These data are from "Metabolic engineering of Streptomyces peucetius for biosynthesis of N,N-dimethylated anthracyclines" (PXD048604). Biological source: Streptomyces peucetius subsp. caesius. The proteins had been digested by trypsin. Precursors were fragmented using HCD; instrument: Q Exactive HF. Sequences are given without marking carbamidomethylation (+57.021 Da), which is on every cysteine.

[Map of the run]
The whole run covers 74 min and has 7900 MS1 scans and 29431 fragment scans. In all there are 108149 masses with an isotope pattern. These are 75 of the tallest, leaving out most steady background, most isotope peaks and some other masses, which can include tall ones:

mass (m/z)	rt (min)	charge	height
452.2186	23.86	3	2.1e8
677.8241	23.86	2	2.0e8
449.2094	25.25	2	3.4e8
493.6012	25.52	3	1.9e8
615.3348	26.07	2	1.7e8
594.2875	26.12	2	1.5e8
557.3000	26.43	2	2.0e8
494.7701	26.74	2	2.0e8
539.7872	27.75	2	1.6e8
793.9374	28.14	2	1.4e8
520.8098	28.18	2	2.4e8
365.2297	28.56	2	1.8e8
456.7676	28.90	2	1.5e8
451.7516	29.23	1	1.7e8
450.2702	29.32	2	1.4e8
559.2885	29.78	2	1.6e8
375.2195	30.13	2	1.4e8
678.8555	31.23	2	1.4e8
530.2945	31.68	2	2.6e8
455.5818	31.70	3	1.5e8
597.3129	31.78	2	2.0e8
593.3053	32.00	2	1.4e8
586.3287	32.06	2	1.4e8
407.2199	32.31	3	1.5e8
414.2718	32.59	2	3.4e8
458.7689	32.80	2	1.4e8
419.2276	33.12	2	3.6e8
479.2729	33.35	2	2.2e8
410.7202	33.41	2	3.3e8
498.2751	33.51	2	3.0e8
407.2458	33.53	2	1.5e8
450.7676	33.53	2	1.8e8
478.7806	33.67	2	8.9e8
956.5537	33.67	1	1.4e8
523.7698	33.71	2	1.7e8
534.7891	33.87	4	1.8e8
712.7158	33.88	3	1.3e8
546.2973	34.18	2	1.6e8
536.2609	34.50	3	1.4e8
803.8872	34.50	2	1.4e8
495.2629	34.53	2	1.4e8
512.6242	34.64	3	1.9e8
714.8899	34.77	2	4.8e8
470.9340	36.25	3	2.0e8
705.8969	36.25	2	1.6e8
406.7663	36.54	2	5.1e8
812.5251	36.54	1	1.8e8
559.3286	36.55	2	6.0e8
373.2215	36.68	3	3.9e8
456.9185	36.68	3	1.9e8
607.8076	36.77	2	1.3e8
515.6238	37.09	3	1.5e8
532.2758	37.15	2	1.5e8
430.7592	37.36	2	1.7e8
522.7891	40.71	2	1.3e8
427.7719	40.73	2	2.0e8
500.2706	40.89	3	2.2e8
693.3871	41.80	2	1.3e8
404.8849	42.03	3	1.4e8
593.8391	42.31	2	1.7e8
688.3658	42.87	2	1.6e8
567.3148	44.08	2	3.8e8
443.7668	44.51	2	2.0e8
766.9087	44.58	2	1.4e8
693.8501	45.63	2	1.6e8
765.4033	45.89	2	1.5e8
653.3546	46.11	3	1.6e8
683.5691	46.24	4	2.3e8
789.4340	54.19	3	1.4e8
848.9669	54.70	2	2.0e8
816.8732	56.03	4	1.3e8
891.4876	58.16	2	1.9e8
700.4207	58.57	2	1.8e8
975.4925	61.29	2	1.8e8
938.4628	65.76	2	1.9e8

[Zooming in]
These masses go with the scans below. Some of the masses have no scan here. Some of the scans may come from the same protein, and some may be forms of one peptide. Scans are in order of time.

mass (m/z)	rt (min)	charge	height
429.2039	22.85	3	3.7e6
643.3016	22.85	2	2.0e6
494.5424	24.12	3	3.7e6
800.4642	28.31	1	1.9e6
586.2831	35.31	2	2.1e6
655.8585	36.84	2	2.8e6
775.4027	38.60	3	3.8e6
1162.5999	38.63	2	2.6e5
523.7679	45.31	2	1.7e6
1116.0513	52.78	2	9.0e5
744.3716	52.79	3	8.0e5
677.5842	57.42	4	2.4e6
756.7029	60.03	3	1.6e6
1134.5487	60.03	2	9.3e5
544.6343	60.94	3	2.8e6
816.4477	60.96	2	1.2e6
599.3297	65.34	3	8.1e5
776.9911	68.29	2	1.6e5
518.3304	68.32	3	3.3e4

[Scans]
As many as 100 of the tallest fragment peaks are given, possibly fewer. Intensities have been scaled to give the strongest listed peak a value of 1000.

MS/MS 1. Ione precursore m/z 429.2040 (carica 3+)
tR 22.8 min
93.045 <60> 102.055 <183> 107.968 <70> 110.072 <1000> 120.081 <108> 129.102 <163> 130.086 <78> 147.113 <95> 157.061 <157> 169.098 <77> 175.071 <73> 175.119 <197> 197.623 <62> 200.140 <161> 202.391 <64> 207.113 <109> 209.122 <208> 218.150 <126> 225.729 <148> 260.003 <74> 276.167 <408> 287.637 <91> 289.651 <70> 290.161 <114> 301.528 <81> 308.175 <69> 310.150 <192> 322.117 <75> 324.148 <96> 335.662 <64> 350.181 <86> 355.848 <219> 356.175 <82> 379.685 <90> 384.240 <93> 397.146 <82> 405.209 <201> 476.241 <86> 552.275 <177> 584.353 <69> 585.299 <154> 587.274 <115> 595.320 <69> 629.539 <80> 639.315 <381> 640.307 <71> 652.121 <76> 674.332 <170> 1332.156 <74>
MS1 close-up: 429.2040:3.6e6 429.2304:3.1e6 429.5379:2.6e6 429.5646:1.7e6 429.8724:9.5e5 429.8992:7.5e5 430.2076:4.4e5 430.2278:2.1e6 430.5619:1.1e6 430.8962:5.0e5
Shortlist:
1. SDHGLHSFETR 99%
Annotation: 102.055 -> imm. E, 110.072 -> imm. H, 120.081 -> imm. F, 175.071 -> a2, 175.119 -> y1, 276.167 -> y2, 322.117 -> b3-H2O, 324.148 -> b6++, 379.685 -> y6-H2O++, 397.146 -> b4, 405.209 -> y3, 552.275 -> y4, 639.315 -> y5

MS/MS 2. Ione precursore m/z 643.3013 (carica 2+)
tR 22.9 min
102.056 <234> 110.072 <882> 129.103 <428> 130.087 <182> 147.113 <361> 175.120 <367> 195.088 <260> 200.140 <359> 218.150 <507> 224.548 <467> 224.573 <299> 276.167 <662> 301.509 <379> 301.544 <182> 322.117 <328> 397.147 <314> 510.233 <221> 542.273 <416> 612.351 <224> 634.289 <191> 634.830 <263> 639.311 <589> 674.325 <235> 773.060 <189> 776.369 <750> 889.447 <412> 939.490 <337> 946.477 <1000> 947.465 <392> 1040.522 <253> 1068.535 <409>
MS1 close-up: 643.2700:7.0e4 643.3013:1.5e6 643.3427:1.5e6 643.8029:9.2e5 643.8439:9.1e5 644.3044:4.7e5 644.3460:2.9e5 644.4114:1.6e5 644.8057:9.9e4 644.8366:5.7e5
The same neutral mass as scan 1, in a different charge state and at about the same time. Recurring here: scan 1's b4, y1, y2 and y5.
Shortlist:
1. SDHGLHSFETR 99%
Annotation: 102.056 -> imm. E, 110.072 -> imm. H, 175.120 -> y1, 195.088 -> int. HG, 276.167 -> y2, 322.117 -> b3-H2O, 397.147 -> b4, 510.233 -> b5, 542.273 -> y9++, 634.289 -> parent-H2O++, 639.311 -> y5, 776.369 -> y6, 889.447 -> y7, 946.477 -> y8

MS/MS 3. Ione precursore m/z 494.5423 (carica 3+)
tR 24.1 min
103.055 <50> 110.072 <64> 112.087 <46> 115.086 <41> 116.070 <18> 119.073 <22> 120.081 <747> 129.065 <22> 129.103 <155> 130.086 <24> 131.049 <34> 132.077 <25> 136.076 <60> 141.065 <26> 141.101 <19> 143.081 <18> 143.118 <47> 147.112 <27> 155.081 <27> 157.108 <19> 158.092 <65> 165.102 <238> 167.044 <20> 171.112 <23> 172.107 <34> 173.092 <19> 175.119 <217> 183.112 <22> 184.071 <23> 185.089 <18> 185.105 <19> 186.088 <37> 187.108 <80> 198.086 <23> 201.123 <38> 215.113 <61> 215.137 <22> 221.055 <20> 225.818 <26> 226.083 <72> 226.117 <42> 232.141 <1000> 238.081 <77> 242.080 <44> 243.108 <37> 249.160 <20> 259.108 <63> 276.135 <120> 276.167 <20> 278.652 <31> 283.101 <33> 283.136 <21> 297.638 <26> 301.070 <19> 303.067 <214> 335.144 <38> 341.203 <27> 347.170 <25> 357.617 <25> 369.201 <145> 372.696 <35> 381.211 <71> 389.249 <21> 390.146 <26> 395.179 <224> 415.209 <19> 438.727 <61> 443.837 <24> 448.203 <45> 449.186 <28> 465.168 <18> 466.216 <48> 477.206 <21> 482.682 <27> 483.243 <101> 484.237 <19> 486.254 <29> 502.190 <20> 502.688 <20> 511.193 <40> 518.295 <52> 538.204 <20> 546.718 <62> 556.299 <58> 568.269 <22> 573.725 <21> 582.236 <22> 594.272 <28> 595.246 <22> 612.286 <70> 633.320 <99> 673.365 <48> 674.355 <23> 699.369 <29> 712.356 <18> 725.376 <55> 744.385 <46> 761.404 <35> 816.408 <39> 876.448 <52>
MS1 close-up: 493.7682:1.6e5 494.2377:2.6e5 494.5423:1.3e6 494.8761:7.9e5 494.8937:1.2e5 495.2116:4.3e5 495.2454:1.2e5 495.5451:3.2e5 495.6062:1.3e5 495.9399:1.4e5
Shortlist: unassigned

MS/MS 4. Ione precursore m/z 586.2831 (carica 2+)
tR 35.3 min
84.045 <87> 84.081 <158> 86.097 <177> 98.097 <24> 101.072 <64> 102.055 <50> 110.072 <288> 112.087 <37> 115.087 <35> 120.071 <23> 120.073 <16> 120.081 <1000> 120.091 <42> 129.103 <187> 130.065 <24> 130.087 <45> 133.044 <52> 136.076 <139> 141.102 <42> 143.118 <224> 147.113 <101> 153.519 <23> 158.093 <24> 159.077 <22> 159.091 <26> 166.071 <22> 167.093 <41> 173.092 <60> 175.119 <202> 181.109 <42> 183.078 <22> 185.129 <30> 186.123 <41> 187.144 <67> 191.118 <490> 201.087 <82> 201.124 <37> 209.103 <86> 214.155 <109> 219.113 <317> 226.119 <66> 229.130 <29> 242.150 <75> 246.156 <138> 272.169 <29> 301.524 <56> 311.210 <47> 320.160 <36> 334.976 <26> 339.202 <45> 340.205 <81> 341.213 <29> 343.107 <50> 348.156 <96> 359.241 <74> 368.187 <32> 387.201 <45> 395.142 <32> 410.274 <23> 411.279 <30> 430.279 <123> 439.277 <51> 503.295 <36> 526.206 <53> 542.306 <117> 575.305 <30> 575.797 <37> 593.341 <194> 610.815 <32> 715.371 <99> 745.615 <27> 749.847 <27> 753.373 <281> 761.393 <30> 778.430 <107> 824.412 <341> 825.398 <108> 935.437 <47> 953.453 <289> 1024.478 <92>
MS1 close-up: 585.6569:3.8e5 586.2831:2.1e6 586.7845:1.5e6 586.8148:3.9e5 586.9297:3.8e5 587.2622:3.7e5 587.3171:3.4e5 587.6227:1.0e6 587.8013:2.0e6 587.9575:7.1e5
Shortlist:
1. FAEACYAIAR 99%
Annotation: 84.045 -> imm. E-H2O, 86.097 -> imm. L/I, 102.055 -> imm. E, 112.087 -> imm. R-NH3, 120.081 -> imm. F, 133.044 -> imm. C(cam), 136.076 -> imm. Y, 158.093 -> y1-NH3, 173.092 -> int. AE-CO, 175.119 -> y1, 183.078 -> int. AE-H2O, 185.129 -> int. AI, 191.118 -> a2, 201.087 -> int. AE, 219.113 -> b2, 229.130 -> y2-NH3, 246.156 -> y2, 320.160 -> a3, 348.156 -> b3, 359.241 -> y3, 395.142 -> int. ACY, 430.279 -> y4, 593.341 -> y5, 753.373 -> y6, 824.412 -> y7, 935.437 -> y8-H2O, 953.453 -> y8

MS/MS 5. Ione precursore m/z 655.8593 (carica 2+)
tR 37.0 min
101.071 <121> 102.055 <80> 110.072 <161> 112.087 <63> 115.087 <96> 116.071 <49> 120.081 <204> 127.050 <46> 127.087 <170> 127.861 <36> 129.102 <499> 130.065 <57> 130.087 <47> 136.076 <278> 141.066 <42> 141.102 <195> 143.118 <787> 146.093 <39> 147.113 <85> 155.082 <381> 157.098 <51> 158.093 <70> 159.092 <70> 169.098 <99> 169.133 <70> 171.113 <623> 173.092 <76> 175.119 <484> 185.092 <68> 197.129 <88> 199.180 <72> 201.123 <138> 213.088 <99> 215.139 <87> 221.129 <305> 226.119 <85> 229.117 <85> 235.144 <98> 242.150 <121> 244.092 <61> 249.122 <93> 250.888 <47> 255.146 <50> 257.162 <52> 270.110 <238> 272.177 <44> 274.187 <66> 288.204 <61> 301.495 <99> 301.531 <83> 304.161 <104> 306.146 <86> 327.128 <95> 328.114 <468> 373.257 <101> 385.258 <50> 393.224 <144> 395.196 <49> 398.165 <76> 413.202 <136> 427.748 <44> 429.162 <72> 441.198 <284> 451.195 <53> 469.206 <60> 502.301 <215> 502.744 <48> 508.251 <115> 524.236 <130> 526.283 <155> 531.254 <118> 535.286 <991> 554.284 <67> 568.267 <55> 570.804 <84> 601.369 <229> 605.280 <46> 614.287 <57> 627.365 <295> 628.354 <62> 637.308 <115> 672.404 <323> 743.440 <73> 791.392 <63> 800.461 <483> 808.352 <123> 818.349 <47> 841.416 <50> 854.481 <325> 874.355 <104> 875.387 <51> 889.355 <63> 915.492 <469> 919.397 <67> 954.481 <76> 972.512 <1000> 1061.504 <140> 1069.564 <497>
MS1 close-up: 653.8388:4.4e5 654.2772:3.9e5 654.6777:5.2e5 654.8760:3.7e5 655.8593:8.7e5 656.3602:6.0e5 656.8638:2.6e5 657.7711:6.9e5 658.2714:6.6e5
Shortlist:
1. GIAPGN(deam)GAAVEVVR 99%
Annotation: 102.055 -> imm. E, 112.087 -> imm. R-NH3, 127.087 -> int. PG-CO, 141.102 -> int. AP-CO, 143.118 -> a2, 155.082 -> int. PG, 158.093 -> y1-NH3, 169.098 -> int. AP, 171.113 -> b2, 175.119 -> y1, 201.123 -> int. VE-CO, 226.119 -> int. APG, 229.117 -> int. VE, 242.150 -> b3, 244.092 -> int. N(deam)GA, 257.162 -> y2-NH3, 270.110 -> int. PGN(deam), 274.187 -> y2, 327.128 -> int. PGN(deam)G, 373.257 -> y3, 398.165 -> int. PGN(deam)GA, 469.206 -> int. PGN(deam)GAA, 502.301 -> y4, 526.283 -> y11-H2O++, 535.286 -> y11++, 568.267 -> b7, 570.804 -> y12++, 601.369 -> y5, 672.404 -> y6, 743.440 -> y7, 800.461 -> y8, 915.492 -> y9, 972.512 -> y10, 1069.564 -> y11

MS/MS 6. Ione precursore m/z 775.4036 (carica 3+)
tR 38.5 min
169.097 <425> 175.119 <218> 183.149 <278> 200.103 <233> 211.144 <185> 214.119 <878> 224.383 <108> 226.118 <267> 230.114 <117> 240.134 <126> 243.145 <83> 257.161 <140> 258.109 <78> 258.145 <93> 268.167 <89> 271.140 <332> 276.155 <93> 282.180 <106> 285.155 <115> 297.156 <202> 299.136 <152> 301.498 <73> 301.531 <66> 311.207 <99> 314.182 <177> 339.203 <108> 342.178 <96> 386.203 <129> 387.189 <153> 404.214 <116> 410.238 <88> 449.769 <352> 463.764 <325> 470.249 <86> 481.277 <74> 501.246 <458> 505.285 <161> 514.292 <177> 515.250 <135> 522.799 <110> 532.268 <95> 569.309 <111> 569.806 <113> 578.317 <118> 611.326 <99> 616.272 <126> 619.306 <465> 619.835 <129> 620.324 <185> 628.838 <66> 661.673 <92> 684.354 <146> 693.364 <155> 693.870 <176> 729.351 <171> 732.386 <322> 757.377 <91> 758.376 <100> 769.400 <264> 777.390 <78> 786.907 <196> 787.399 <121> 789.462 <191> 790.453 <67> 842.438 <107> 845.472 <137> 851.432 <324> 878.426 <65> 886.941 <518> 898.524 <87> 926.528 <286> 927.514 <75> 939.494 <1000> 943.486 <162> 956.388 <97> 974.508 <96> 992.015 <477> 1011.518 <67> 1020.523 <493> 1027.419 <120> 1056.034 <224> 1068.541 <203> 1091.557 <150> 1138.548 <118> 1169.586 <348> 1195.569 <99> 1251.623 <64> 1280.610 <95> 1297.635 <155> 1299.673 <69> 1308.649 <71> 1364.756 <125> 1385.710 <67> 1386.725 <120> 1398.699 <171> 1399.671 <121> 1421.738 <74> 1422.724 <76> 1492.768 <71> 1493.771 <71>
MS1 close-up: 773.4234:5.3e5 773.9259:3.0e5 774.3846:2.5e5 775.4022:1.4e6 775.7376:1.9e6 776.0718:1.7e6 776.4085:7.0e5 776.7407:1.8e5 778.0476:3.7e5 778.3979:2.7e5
Shortlist:
1. AAAAGPLAEADRQQEILSQQEK 99%
Annotation: 200.103 -> int. AAG, 214.119 -> b3, 226.118 -> int. AGP, 257.161 -> a4, 258.145 -> y2-H2O, 268.167 -> int. GPL, 271.140 -> int. AAAG, 276.155 -> y2, 282.180 -> int. PLA, 285.155 -> b4, 297.156 -> int. AAGP, 314.182 -> a5, 339.203 -> int. AGPL, 342.178 -> b5, 386.203 -> y3-H2O, 387.189 -> y3-NH3, 404.214 -> y3, 515.250 -> y4-NH3, 532.268 -> y4, 619.306 -> y5, 693.870 -> y11++, 732.386 -> y6, 769.400 -> parent-H2O+++, 786.907 -> y13++, 845.472 -> y7, 851.432 -> y14++, 878.426 -> y15-NH3++, 886.941 -> y15++, 943.486 -> y16++, 974.508 -> y8, 992.015 -> y17++, 1011.518 -> y18-H2O++, 1020.523 -> y18++, 1056.034 -> y19++, 1091.557 -> y20++, 1386.725 -> y11

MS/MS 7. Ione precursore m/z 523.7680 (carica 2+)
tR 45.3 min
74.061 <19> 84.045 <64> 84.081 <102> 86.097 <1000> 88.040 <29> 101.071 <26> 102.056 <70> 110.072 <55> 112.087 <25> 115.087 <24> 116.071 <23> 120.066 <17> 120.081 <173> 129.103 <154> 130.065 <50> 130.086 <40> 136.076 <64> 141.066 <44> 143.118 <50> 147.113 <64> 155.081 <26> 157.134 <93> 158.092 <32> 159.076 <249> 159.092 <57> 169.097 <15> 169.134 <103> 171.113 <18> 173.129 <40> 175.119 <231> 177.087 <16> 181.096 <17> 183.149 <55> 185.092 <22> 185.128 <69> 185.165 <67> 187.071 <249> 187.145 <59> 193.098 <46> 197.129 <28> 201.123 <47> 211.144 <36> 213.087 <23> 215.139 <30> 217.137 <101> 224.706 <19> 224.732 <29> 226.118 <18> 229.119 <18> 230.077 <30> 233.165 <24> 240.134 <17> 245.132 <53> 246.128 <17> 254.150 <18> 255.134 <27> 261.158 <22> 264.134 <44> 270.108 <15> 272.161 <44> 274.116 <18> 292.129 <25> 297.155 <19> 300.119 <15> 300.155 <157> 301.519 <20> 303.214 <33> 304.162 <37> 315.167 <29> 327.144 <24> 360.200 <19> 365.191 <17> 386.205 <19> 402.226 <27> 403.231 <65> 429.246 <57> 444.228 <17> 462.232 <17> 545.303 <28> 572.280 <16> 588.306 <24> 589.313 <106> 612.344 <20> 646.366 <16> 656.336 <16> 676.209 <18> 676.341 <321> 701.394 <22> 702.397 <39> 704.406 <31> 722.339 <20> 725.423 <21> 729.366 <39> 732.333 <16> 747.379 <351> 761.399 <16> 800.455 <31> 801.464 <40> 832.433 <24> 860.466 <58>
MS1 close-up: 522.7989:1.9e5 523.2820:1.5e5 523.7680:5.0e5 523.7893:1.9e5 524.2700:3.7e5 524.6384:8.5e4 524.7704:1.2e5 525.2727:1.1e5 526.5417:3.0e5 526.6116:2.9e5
Shortlist:
1. DALASWVER 99%
Annotation: 84.045 -> imm. E-H2O, 86.097 -> imm. L/I, 88.040 -> a1, 102.056 -> imm. E, 112.087 -> imm. R-NH3, 157.134 -> int. AL-CO, 158.092 -> y1-NH3, 159.076 -> a2, 159.092 -> imm. W, 175.119 -> y1, 185.128 -> int. AL, 187.071 -> b2, 201.123 -> int. VE-CO, 229.119 -> int. VE, 272.161 -> a3, 300.155 -> b3, 304.162 -> y2, 365.191 -> y6-H2O++, 386.205 -> y3-NH3, 403.231 -> y3, 444.228 -> int. ASWV, 572.280 -> y4-NH3, 589.313 -> y4, 676.341 -> y5, 729.366 -> y6-H2O, 747.379 -> y6, 860.466 -> y7

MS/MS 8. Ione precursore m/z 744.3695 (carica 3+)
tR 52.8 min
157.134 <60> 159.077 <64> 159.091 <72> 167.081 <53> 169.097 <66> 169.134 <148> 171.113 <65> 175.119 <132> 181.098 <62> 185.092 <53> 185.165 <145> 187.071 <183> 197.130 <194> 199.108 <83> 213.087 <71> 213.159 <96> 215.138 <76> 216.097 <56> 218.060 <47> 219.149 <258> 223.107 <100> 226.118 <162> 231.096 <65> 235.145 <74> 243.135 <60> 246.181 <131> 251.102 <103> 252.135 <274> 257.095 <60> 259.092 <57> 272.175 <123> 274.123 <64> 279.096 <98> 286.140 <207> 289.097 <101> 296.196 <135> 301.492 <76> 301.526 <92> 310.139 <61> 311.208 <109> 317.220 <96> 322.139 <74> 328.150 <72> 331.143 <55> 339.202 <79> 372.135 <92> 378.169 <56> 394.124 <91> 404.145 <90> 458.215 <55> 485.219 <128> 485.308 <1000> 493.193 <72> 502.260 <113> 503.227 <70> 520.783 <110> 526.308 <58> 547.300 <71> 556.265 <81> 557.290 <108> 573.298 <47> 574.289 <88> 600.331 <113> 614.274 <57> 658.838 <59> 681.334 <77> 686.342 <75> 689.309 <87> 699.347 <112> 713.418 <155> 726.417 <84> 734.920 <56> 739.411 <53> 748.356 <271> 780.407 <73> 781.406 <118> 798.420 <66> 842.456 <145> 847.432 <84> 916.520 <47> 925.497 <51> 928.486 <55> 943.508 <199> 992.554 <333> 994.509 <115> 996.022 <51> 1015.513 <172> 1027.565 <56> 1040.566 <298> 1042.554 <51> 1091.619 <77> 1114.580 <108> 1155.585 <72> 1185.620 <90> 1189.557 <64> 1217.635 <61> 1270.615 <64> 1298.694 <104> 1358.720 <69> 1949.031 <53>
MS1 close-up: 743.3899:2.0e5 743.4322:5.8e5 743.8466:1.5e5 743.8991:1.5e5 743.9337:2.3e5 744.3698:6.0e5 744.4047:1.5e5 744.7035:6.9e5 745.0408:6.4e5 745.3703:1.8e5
Shortlist:
1. LCGATPVVYDDPTELDPAGLK 99%
Annotation: 226.118 -> int. PAG, 274.123 -> b2, 289.097 -> int. CGA, 296.196 -> int. PVV, 310.139 -> int. PTE-H2O, 317.220 -> y3, 328.150 -> int. PTE, 331.143 -> b3, 339.202 -> int. PAGL, 394.124 -> int. YDD, 485.219 -> b5-H2O, 485.308 -> y5, 493.193 -> int. VYDD, 503.227 -> b5, 520.783 -> y10++, 574.289 -> int. PVVYD, 600.331 -> y6, 681.334 -> b7-H2O, 689.309 -> int. PVVYDD, 699.347 -> b7, 713.418 -> y7, 780.407 -> b8-H2O, 798.420 -> b8, 842.456 -> y8, 925.497 -> y9-H2O, 943.508 -> y9, 1040.566 -> y10, 1155.585 -> y11, 1270.615 -> y12

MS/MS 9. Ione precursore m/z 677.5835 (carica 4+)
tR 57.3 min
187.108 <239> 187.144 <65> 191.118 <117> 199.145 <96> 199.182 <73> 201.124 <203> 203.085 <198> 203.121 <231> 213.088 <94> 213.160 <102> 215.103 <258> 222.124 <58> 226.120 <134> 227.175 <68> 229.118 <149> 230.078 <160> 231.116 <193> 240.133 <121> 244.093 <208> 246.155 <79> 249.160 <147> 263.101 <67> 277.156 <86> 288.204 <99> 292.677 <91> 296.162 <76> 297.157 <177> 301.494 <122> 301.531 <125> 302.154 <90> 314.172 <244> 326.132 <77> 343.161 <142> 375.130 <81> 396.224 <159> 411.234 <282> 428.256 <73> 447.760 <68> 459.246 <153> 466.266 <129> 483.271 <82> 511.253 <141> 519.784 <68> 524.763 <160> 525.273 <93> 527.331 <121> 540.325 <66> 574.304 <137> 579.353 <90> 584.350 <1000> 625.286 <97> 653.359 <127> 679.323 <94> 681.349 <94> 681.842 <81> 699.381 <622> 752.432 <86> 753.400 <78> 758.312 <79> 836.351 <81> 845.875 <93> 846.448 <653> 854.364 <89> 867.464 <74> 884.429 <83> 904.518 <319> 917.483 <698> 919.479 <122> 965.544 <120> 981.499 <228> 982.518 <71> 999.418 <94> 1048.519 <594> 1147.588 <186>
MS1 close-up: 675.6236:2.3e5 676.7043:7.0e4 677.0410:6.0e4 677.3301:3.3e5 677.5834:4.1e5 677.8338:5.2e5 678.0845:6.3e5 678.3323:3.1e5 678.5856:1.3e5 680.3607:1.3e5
Shortlist: unidentified

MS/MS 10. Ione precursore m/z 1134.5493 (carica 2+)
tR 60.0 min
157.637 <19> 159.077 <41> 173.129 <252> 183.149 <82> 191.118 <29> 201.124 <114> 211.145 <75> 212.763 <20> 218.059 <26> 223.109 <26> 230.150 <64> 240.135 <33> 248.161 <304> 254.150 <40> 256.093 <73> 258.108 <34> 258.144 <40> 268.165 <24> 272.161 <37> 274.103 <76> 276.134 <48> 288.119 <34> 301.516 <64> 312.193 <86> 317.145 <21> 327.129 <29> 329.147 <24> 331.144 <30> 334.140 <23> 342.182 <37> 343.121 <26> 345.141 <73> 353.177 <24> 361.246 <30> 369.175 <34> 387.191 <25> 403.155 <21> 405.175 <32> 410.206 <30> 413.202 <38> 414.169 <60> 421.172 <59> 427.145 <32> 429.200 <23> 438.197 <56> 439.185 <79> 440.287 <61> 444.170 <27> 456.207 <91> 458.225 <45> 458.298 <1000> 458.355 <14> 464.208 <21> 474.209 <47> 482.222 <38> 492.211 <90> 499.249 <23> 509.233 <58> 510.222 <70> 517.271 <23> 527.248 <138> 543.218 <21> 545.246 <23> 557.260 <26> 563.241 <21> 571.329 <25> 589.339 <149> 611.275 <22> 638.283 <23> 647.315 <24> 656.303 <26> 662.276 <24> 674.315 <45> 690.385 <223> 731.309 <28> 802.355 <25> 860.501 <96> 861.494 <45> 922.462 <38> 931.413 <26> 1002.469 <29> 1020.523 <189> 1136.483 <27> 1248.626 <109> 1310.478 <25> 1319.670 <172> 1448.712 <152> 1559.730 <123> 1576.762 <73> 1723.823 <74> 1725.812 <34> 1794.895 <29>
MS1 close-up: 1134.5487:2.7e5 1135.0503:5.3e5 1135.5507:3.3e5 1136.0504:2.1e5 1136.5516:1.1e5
Shortlist:
1. SIGTDAFQEADICGITMPITK 99%
Annotation: 159.077 -> int. GT, 173.129 -> a2, 183.149 -> int. PI-CO, 201.124 -> b2, 211.145 -> int. PI, 218.059 -> int. CG, 230.150 -> a3, 240.135 -> b3-H2O, 248.161 -> y2, 254.150 -> int. IGT-H2O, 256.093 -> int. GTD-H2O, 258.108 -> int. QE, 258.144 -> b3, 272.161 -> int. IGT, 274.103 -> int. GTD, 276.134 -> int. FQ, 288.119 -> int. TDA, 312.193 -> int. PIT, 329.147 -> int. QEA, 331.144 -> int. ICG, 334.140 -> int. DAF, 342.182 -> int. MPI, 345.141 -> int. GTDA, 361.246 -> y3, 387.191 -> int. IGTD, 405.175 -> int. FQE, 429.200 -> int. EADI, 440.287 -> y4-H2O, 444.170 -> int. QEAD, 456.207 -> b5-H2O, 458.298 -> y4, 527.248 -> b6-H2O, 545.246 -> b6, 571.329 -> y5-H2O, 589.339 -> y5, 674.315 -> b7-H2O, 690.385 -> y6, 860.501 -> y8, 931.413 -> b9-H2O, 1002.469 -> b10-H2O, 1020.523 -> y9, 1248.626 -> y11, 1319.670 -> y12, 1448.712 -> y13, 1559.730 -> y14-NH3, 1576.762 -> y14, 1723.823 -> y15, 1794.895 -> y16

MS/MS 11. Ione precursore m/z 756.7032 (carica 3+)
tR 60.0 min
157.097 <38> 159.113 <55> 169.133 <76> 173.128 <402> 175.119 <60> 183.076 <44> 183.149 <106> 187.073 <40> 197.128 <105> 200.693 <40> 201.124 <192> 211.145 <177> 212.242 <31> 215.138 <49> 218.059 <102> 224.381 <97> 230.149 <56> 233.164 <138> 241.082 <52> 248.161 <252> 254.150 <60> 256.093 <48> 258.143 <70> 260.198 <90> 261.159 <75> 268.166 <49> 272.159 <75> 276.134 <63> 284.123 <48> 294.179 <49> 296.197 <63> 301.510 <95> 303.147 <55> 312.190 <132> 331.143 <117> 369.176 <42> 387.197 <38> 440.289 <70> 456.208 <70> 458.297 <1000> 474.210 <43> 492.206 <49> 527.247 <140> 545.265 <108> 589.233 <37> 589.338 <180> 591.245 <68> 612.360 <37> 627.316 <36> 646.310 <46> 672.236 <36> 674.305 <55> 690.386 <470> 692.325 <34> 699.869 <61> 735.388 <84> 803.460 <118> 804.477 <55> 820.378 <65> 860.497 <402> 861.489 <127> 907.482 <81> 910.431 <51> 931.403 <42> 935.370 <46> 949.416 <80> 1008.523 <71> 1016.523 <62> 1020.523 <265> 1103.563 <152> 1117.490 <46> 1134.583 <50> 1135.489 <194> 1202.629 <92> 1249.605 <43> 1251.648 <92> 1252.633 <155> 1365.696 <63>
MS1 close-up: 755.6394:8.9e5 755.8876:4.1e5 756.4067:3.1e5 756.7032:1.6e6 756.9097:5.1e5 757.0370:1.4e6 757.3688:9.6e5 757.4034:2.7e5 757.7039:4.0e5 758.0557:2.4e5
Same neutral mass as scan 10, at another charge and at about the same time. The peaks in common include scan 10's b2, b3, y2, y4, y5, y6, y8 and y9.
Shortlist:
1. SIGTDAFQEADICGITMPITK 99%
Annotation: 173.128 -> a2, 183.149 -> int. PI-CO, 187.073 -> int. DA, 197.128 -> int. IT-H2O, 201.124 -> b2, 211.145 -> int. PI, 215.138 -> int. IT, 218.059 -> int. CG, 230.149 -> a3, 248.161 -> y2, 254.150 -> int. IGT-H2O, 258.143 -> b3, 272.159 -> int. IGT, 276.134 -> int. FQ, 294.179 -> int. PIT-H2O, 312.190 -> int. PIT, 331.143 -> int. ICG, 440.289 -> y4-H2O, 456.208 -> b5-H2O, 458.297 -> y4, 527.247 -> b6-H2O, 545.265 -> b6, 589.338 -> y5, 674.305 -> b7-H2O, 690.386 -> y6, 692.325 -> b7, 803.460 -> y7, 820.378 -> b8, 860.497 -> y8, 931.403 -> b9-H2O, 949.416 -> b9, 1020.523 -> y9, 1117.490 -> b11-H2O, 1135.489 -> b11

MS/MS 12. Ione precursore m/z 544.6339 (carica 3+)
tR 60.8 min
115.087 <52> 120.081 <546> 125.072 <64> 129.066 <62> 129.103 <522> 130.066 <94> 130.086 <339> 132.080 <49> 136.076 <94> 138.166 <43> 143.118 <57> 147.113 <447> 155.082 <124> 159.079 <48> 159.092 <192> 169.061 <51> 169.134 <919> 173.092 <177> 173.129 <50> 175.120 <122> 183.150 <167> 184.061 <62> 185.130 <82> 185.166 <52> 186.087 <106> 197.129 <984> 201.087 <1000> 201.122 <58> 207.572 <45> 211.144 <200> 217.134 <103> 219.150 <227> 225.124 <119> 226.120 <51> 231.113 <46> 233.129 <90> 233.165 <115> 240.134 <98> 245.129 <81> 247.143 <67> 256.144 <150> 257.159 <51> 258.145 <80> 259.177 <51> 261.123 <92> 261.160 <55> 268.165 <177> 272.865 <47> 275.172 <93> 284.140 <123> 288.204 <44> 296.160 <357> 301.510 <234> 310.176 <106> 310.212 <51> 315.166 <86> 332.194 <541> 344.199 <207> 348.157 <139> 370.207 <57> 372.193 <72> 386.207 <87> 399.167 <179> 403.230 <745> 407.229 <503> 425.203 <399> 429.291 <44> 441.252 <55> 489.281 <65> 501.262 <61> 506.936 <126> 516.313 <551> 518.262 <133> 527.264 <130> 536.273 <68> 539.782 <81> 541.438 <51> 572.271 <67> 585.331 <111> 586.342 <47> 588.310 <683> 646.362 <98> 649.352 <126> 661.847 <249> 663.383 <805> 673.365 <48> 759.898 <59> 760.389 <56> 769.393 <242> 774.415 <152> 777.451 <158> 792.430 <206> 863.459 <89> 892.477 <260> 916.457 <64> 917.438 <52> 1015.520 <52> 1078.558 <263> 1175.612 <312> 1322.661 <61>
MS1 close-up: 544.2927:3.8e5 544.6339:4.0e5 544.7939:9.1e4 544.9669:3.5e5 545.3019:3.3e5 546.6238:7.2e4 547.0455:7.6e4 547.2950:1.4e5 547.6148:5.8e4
Shortlist:
1. LPVFPWDKLEPYK 99%
Annotation: 120.081 -> imm. F, 129.103 -> y1-H2O, 130.086 -> y1-NH3, 136.076 -> imm. Y, 147.113 -> y1, 159.092 -> imm. W, 183.150 -> a2, 211.144 -> b2, 310.176 -> y2, 310.212 -> b3, 344.199 -> int. PVF, 399.167 -> int. PWD, 407.229 -> y3, 441.252 -> int. PVFP, 506.936 -> y12+++, 518.262 -> y4-H2O, 527.264 -> int. PWDK, 536.273 -> y4, 539.782 -> y8++, 588.310 -> y9++, 649.352 -> y5, 661.847 -> y10++, 759.898 -> y12++, 769.393 -> int. PWDKLE, 777.451 -> y6, 892.477 -> y7, 1078.558 -> y8, 1175.612 -> y9

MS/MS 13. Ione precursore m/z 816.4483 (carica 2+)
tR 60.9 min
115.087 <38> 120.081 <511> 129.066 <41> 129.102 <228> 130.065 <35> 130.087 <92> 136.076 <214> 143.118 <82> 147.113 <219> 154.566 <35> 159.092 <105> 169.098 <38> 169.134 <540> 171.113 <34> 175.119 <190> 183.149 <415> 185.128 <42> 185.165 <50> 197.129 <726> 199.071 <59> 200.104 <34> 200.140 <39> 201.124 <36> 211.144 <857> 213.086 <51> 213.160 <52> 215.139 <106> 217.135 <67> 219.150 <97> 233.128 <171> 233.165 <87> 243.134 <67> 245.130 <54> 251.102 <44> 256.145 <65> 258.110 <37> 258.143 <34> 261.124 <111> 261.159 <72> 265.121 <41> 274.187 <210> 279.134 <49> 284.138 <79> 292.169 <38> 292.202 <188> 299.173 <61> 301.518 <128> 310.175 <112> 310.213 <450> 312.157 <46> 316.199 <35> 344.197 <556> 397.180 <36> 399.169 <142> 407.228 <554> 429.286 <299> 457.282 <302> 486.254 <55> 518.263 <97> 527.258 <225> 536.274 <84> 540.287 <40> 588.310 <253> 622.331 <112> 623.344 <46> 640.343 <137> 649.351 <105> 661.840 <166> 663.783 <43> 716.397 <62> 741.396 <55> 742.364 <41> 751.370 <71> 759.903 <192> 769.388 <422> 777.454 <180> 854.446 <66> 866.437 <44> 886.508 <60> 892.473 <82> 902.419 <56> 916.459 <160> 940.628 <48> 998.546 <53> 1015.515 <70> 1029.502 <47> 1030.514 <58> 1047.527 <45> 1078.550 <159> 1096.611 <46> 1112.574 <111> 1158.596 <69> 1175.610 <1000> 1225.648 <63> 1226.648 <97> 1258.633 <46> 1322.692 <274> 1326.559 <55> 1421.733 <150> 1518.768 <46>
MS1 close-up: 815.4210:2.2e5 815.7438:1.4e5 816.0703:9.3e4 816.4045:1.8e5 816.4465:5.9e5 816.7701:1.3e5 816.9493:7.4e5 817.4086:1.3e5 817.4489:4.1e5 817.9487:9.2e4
Same neutral mass as scan 12, at another charge and at about the same time. Recurring here: that scan's y5, y6, y7, y8, y9, y9++, y10++ and y12++.
Shortlist:
1. LPVFPWDKLEPYK 99%
Annotation: 120.081 -> imm. F, 129.102 -> y1-H2O, 130.087 -> y1-NH3, 136.076 -> imm. Y, 147.113 -> y1, 159.092 -> imm. W, 169.134 -> int. PV-CO, 183.149 -> a2, 197.129 -> int. PV, 211.144 -> b2, 215.139 -> int. LE-CO, 217.135 -> int. FP-CO, 233.128 -> int. PY-CO, 243.134 -> int. LE, 245.130 -> int. FP, 256.145 -> int. PW-CO, 261.124 -> int. PY, 284.138 -> int. PW, 292.202 -> b3-H2O, 310.175 -> y2, 310.213 -> b3, 344.197 -> int. PVF, 399.169 -> int. PWD, 407.228 -> y3, 429.286 -> a4, 457.282 -> b4, 486.254 -> int. DKLE, 518.263 -> y4-H2O, 527.258 -> int. PWDK, 536.274 -> y4, 588.310 -> y9++, 640.343 -> int. PWDKL, 649.351 -> y5, 661.840 -> y10++, 759.903 -> y12++, 769.388 -> int. PWDKLE, 777.454 -> y6, 892.473 -> y7, 1078.550 -> y8, 1096.611 -> b9, 1158.596 -> y9-NH3, 1175.610 -> y9, 1225.648 -> b10, 1322.692 -> b11, 1421.733 -> y11

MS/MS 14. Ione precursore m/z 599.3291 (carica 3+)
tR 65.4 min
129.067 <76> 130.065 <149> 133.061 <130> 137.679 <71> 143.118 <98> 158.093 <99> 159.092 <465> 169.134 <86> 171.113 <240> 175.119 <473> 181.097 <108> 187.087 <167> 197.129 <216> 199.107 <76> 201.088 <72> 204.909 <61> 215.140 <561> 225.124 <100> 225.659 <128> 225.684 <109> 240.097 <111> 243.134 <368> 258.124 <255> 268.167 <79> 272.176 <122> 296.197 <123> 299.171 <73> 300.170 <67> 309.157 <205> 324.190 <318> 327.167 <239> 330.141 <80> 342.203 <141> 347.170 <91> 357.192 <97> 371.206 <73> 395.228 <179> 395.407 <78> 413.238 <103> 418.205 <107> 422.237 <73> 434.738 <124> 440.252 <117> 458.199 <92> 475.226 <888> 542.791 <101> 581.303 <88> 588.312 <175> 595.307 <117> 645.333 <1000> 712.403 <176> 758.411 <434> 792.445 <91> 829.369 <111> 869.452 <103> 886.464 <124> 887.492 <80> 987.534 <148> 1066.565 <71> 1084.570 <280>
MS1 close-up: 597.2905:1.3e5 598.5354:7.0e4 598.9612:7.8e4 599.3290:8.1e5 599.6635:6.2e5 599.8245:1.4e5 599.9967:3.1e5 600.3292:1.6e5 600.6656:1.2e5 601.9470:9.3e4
Shortlist:
1. ELVAWLPTQLGLGAGDR 99%
Annotation: 129.067 -> int. GA, 143.118 -> int. VA-CO, 158.093 -> y1-NH3, 159.092 -> imm. W, 171.113 -> int. VA, 175.119 -> y1, 181.097 -> int. PT-H2O, 199.107 -> int. PT, 215.140 -> a2, 225.124 -> b2-H2O, 243.134 -> b2, 258.124 -> int. AW, 272.176 -> int. WL-CO, 299.171 -> int. QLG, 300.170 -> int. WL, 309.157 -> int. PTQ-H2O, 324.190 -> b3-H2O, 327.167 -> int. PTQ, 330.141 -> y3-NH3, 342.203 -> b3, 347.170 -> y3, 357.192 -> int. VAW, 371.206 -> int. AWL, 395.228 -> b4-H2O, 413.238 -> b4, 418.205 -> y4, 434.738 -> y9-H2O++, 440.252 -> int. LPTQ, 458.199 -> y5-NH3, 475.226 -> y5, 542.791 -> y11++, 581.303 -> b5-H2O, 588.312 -> y6, 645.333 -> y7, 712.403 -> b6, 758.411 -> y8, 869.452 -> y9-NH3, 886.464 -> y9, 987.534 -> y10, 1066.565 -> y11-H2O, 1084.570 -> y11

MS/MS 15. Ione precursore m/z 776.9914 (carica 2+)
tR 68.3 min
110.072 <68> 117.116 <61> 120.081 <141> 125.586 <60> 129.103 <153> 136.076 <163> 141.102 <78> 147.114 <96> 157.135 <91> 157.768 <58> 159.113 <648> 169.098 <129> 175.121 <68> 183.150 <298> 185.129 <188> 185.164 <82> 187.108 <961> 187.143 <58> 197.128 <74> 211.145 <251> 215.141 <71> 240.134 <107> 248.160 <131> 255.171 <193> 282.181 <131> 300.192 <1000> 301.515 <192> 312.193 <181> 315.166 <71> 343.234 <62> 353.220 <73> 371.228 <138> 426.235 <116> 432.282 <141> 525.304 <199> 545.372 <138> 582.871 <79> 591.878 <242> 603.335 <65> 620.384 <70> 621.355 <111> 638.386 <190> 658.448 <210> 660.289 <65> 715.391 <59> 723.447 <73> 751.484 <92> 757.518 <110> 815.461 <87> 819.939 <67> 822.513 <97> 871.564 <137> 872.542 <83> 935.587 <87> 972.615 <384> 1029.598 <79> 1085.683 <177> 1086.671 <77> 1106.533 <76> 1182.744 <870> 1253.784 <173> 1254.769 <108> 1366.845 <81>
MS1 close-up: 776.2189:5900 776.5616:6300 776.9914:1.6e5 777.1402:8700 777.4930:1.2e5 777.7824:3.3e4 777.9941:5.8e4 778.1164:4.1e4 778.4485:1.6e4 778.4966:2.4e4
Shortlist:
1. SVIAPLTNVLIALTK 99%
Annotation: 129.103 -> y1-H2O, 147.114 -> y1, 157.135 -> int. IA-CO, 159.113 -> a2, 169.098 -> b2-H2O, 183.150 -> int. PL-CO, 185.129 -> int. IA, 187.108 -> b2, 187.143 -> int. LT-CO, 197.128 -> int. LT-H2O, 211.145 -> int. PL, 215.141 -> int. LT, 248.160 -> y2, 282.181 -> b3-H2O, 300.192 -> b3, 312.193 -> int. PLT, 315.166 -> int. TNV, 343.234 -> y3-H2O, 353.220 -> b4-H2O, 371.228 -> b4, 426.235 -> int. PLTN, 432.282 -> y4, 525.304 -> int. PLTNV, 545.372 -> y5, 582.871 -> y11-H2O++, 591.878 -> y11++, 638.386 -> int. PLTNVL, 658.448 -> y6, 757.518 -> y7, 871.564 -> y8, 972.615 -> y9, 1085.683 -> y10, 1182.744 -> y11, 1253.784 -> y12

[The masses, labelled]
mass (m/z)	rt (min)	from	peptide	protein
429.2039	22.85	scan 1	SDHGLHSFETR	-
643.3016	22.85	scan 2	SDHGLHSFETR	-
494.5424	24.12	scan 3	not assigned	-
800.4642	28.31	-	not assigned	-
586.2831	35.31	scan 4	FAEACYAIAR	HAD hydrolase-like protein (A0ABY6I3N8)
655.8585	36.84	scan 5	GIAPGN(deam)GAAVEVVR	HAD hydrolase-like protein (A0ABY6I3N8)
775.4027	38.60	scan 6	AAAAGPLAEADRQQEILSQQEK	-
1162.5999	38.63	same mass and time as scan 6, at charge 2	AAAAGPLAEADRQQEILSQQEK	-
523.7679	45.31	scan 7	DALASWVER	dapC
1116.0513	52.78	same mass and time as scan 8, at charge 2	LCGATPVVYDDPTELDPAGLK	dapC
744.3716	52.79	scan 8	LCGATPVVYDDPTELDPAGLK	dapC
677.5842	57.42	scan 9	not assigned	-
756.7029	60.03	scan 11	SIGTDAFQEADICGITMPITK	-
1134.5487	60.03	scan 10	SIGTDAFQEADICGITMPITK	-
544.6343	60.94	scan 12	LPVFPWDKLEPYK	dapC
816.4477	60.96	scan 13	LPVFPWDKLEPYK	dapC
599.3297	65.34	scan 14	ELVAWLPTQLGLGAGDR	dapC
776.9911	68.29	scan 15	SVIAPLTNVLIALTK	Amino acid ABC transporter permease (A0ABY6ICR2)
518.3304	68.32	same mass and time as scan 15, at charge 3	SVIAPLTNVLIALTK	Amino acid ABC transporter permease (A0ABY6ICR2)

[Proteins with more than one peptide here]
- Scans 4 and 5: 2 peptides of HAD hydrolase-like protein (OGH68_07735, A0ABY6I3N8). These scans cover residues 150-159 and 177-190 of its 342 residues.
- Scans 7, 8, 12, 13 and 14: 4 peptides of Succinyldiaminopimelate transaminase (dapC, A0ABY6IBH6). These scans cover residues 8-20, 70-78, 98-114 and 131-151 of its 368 residues.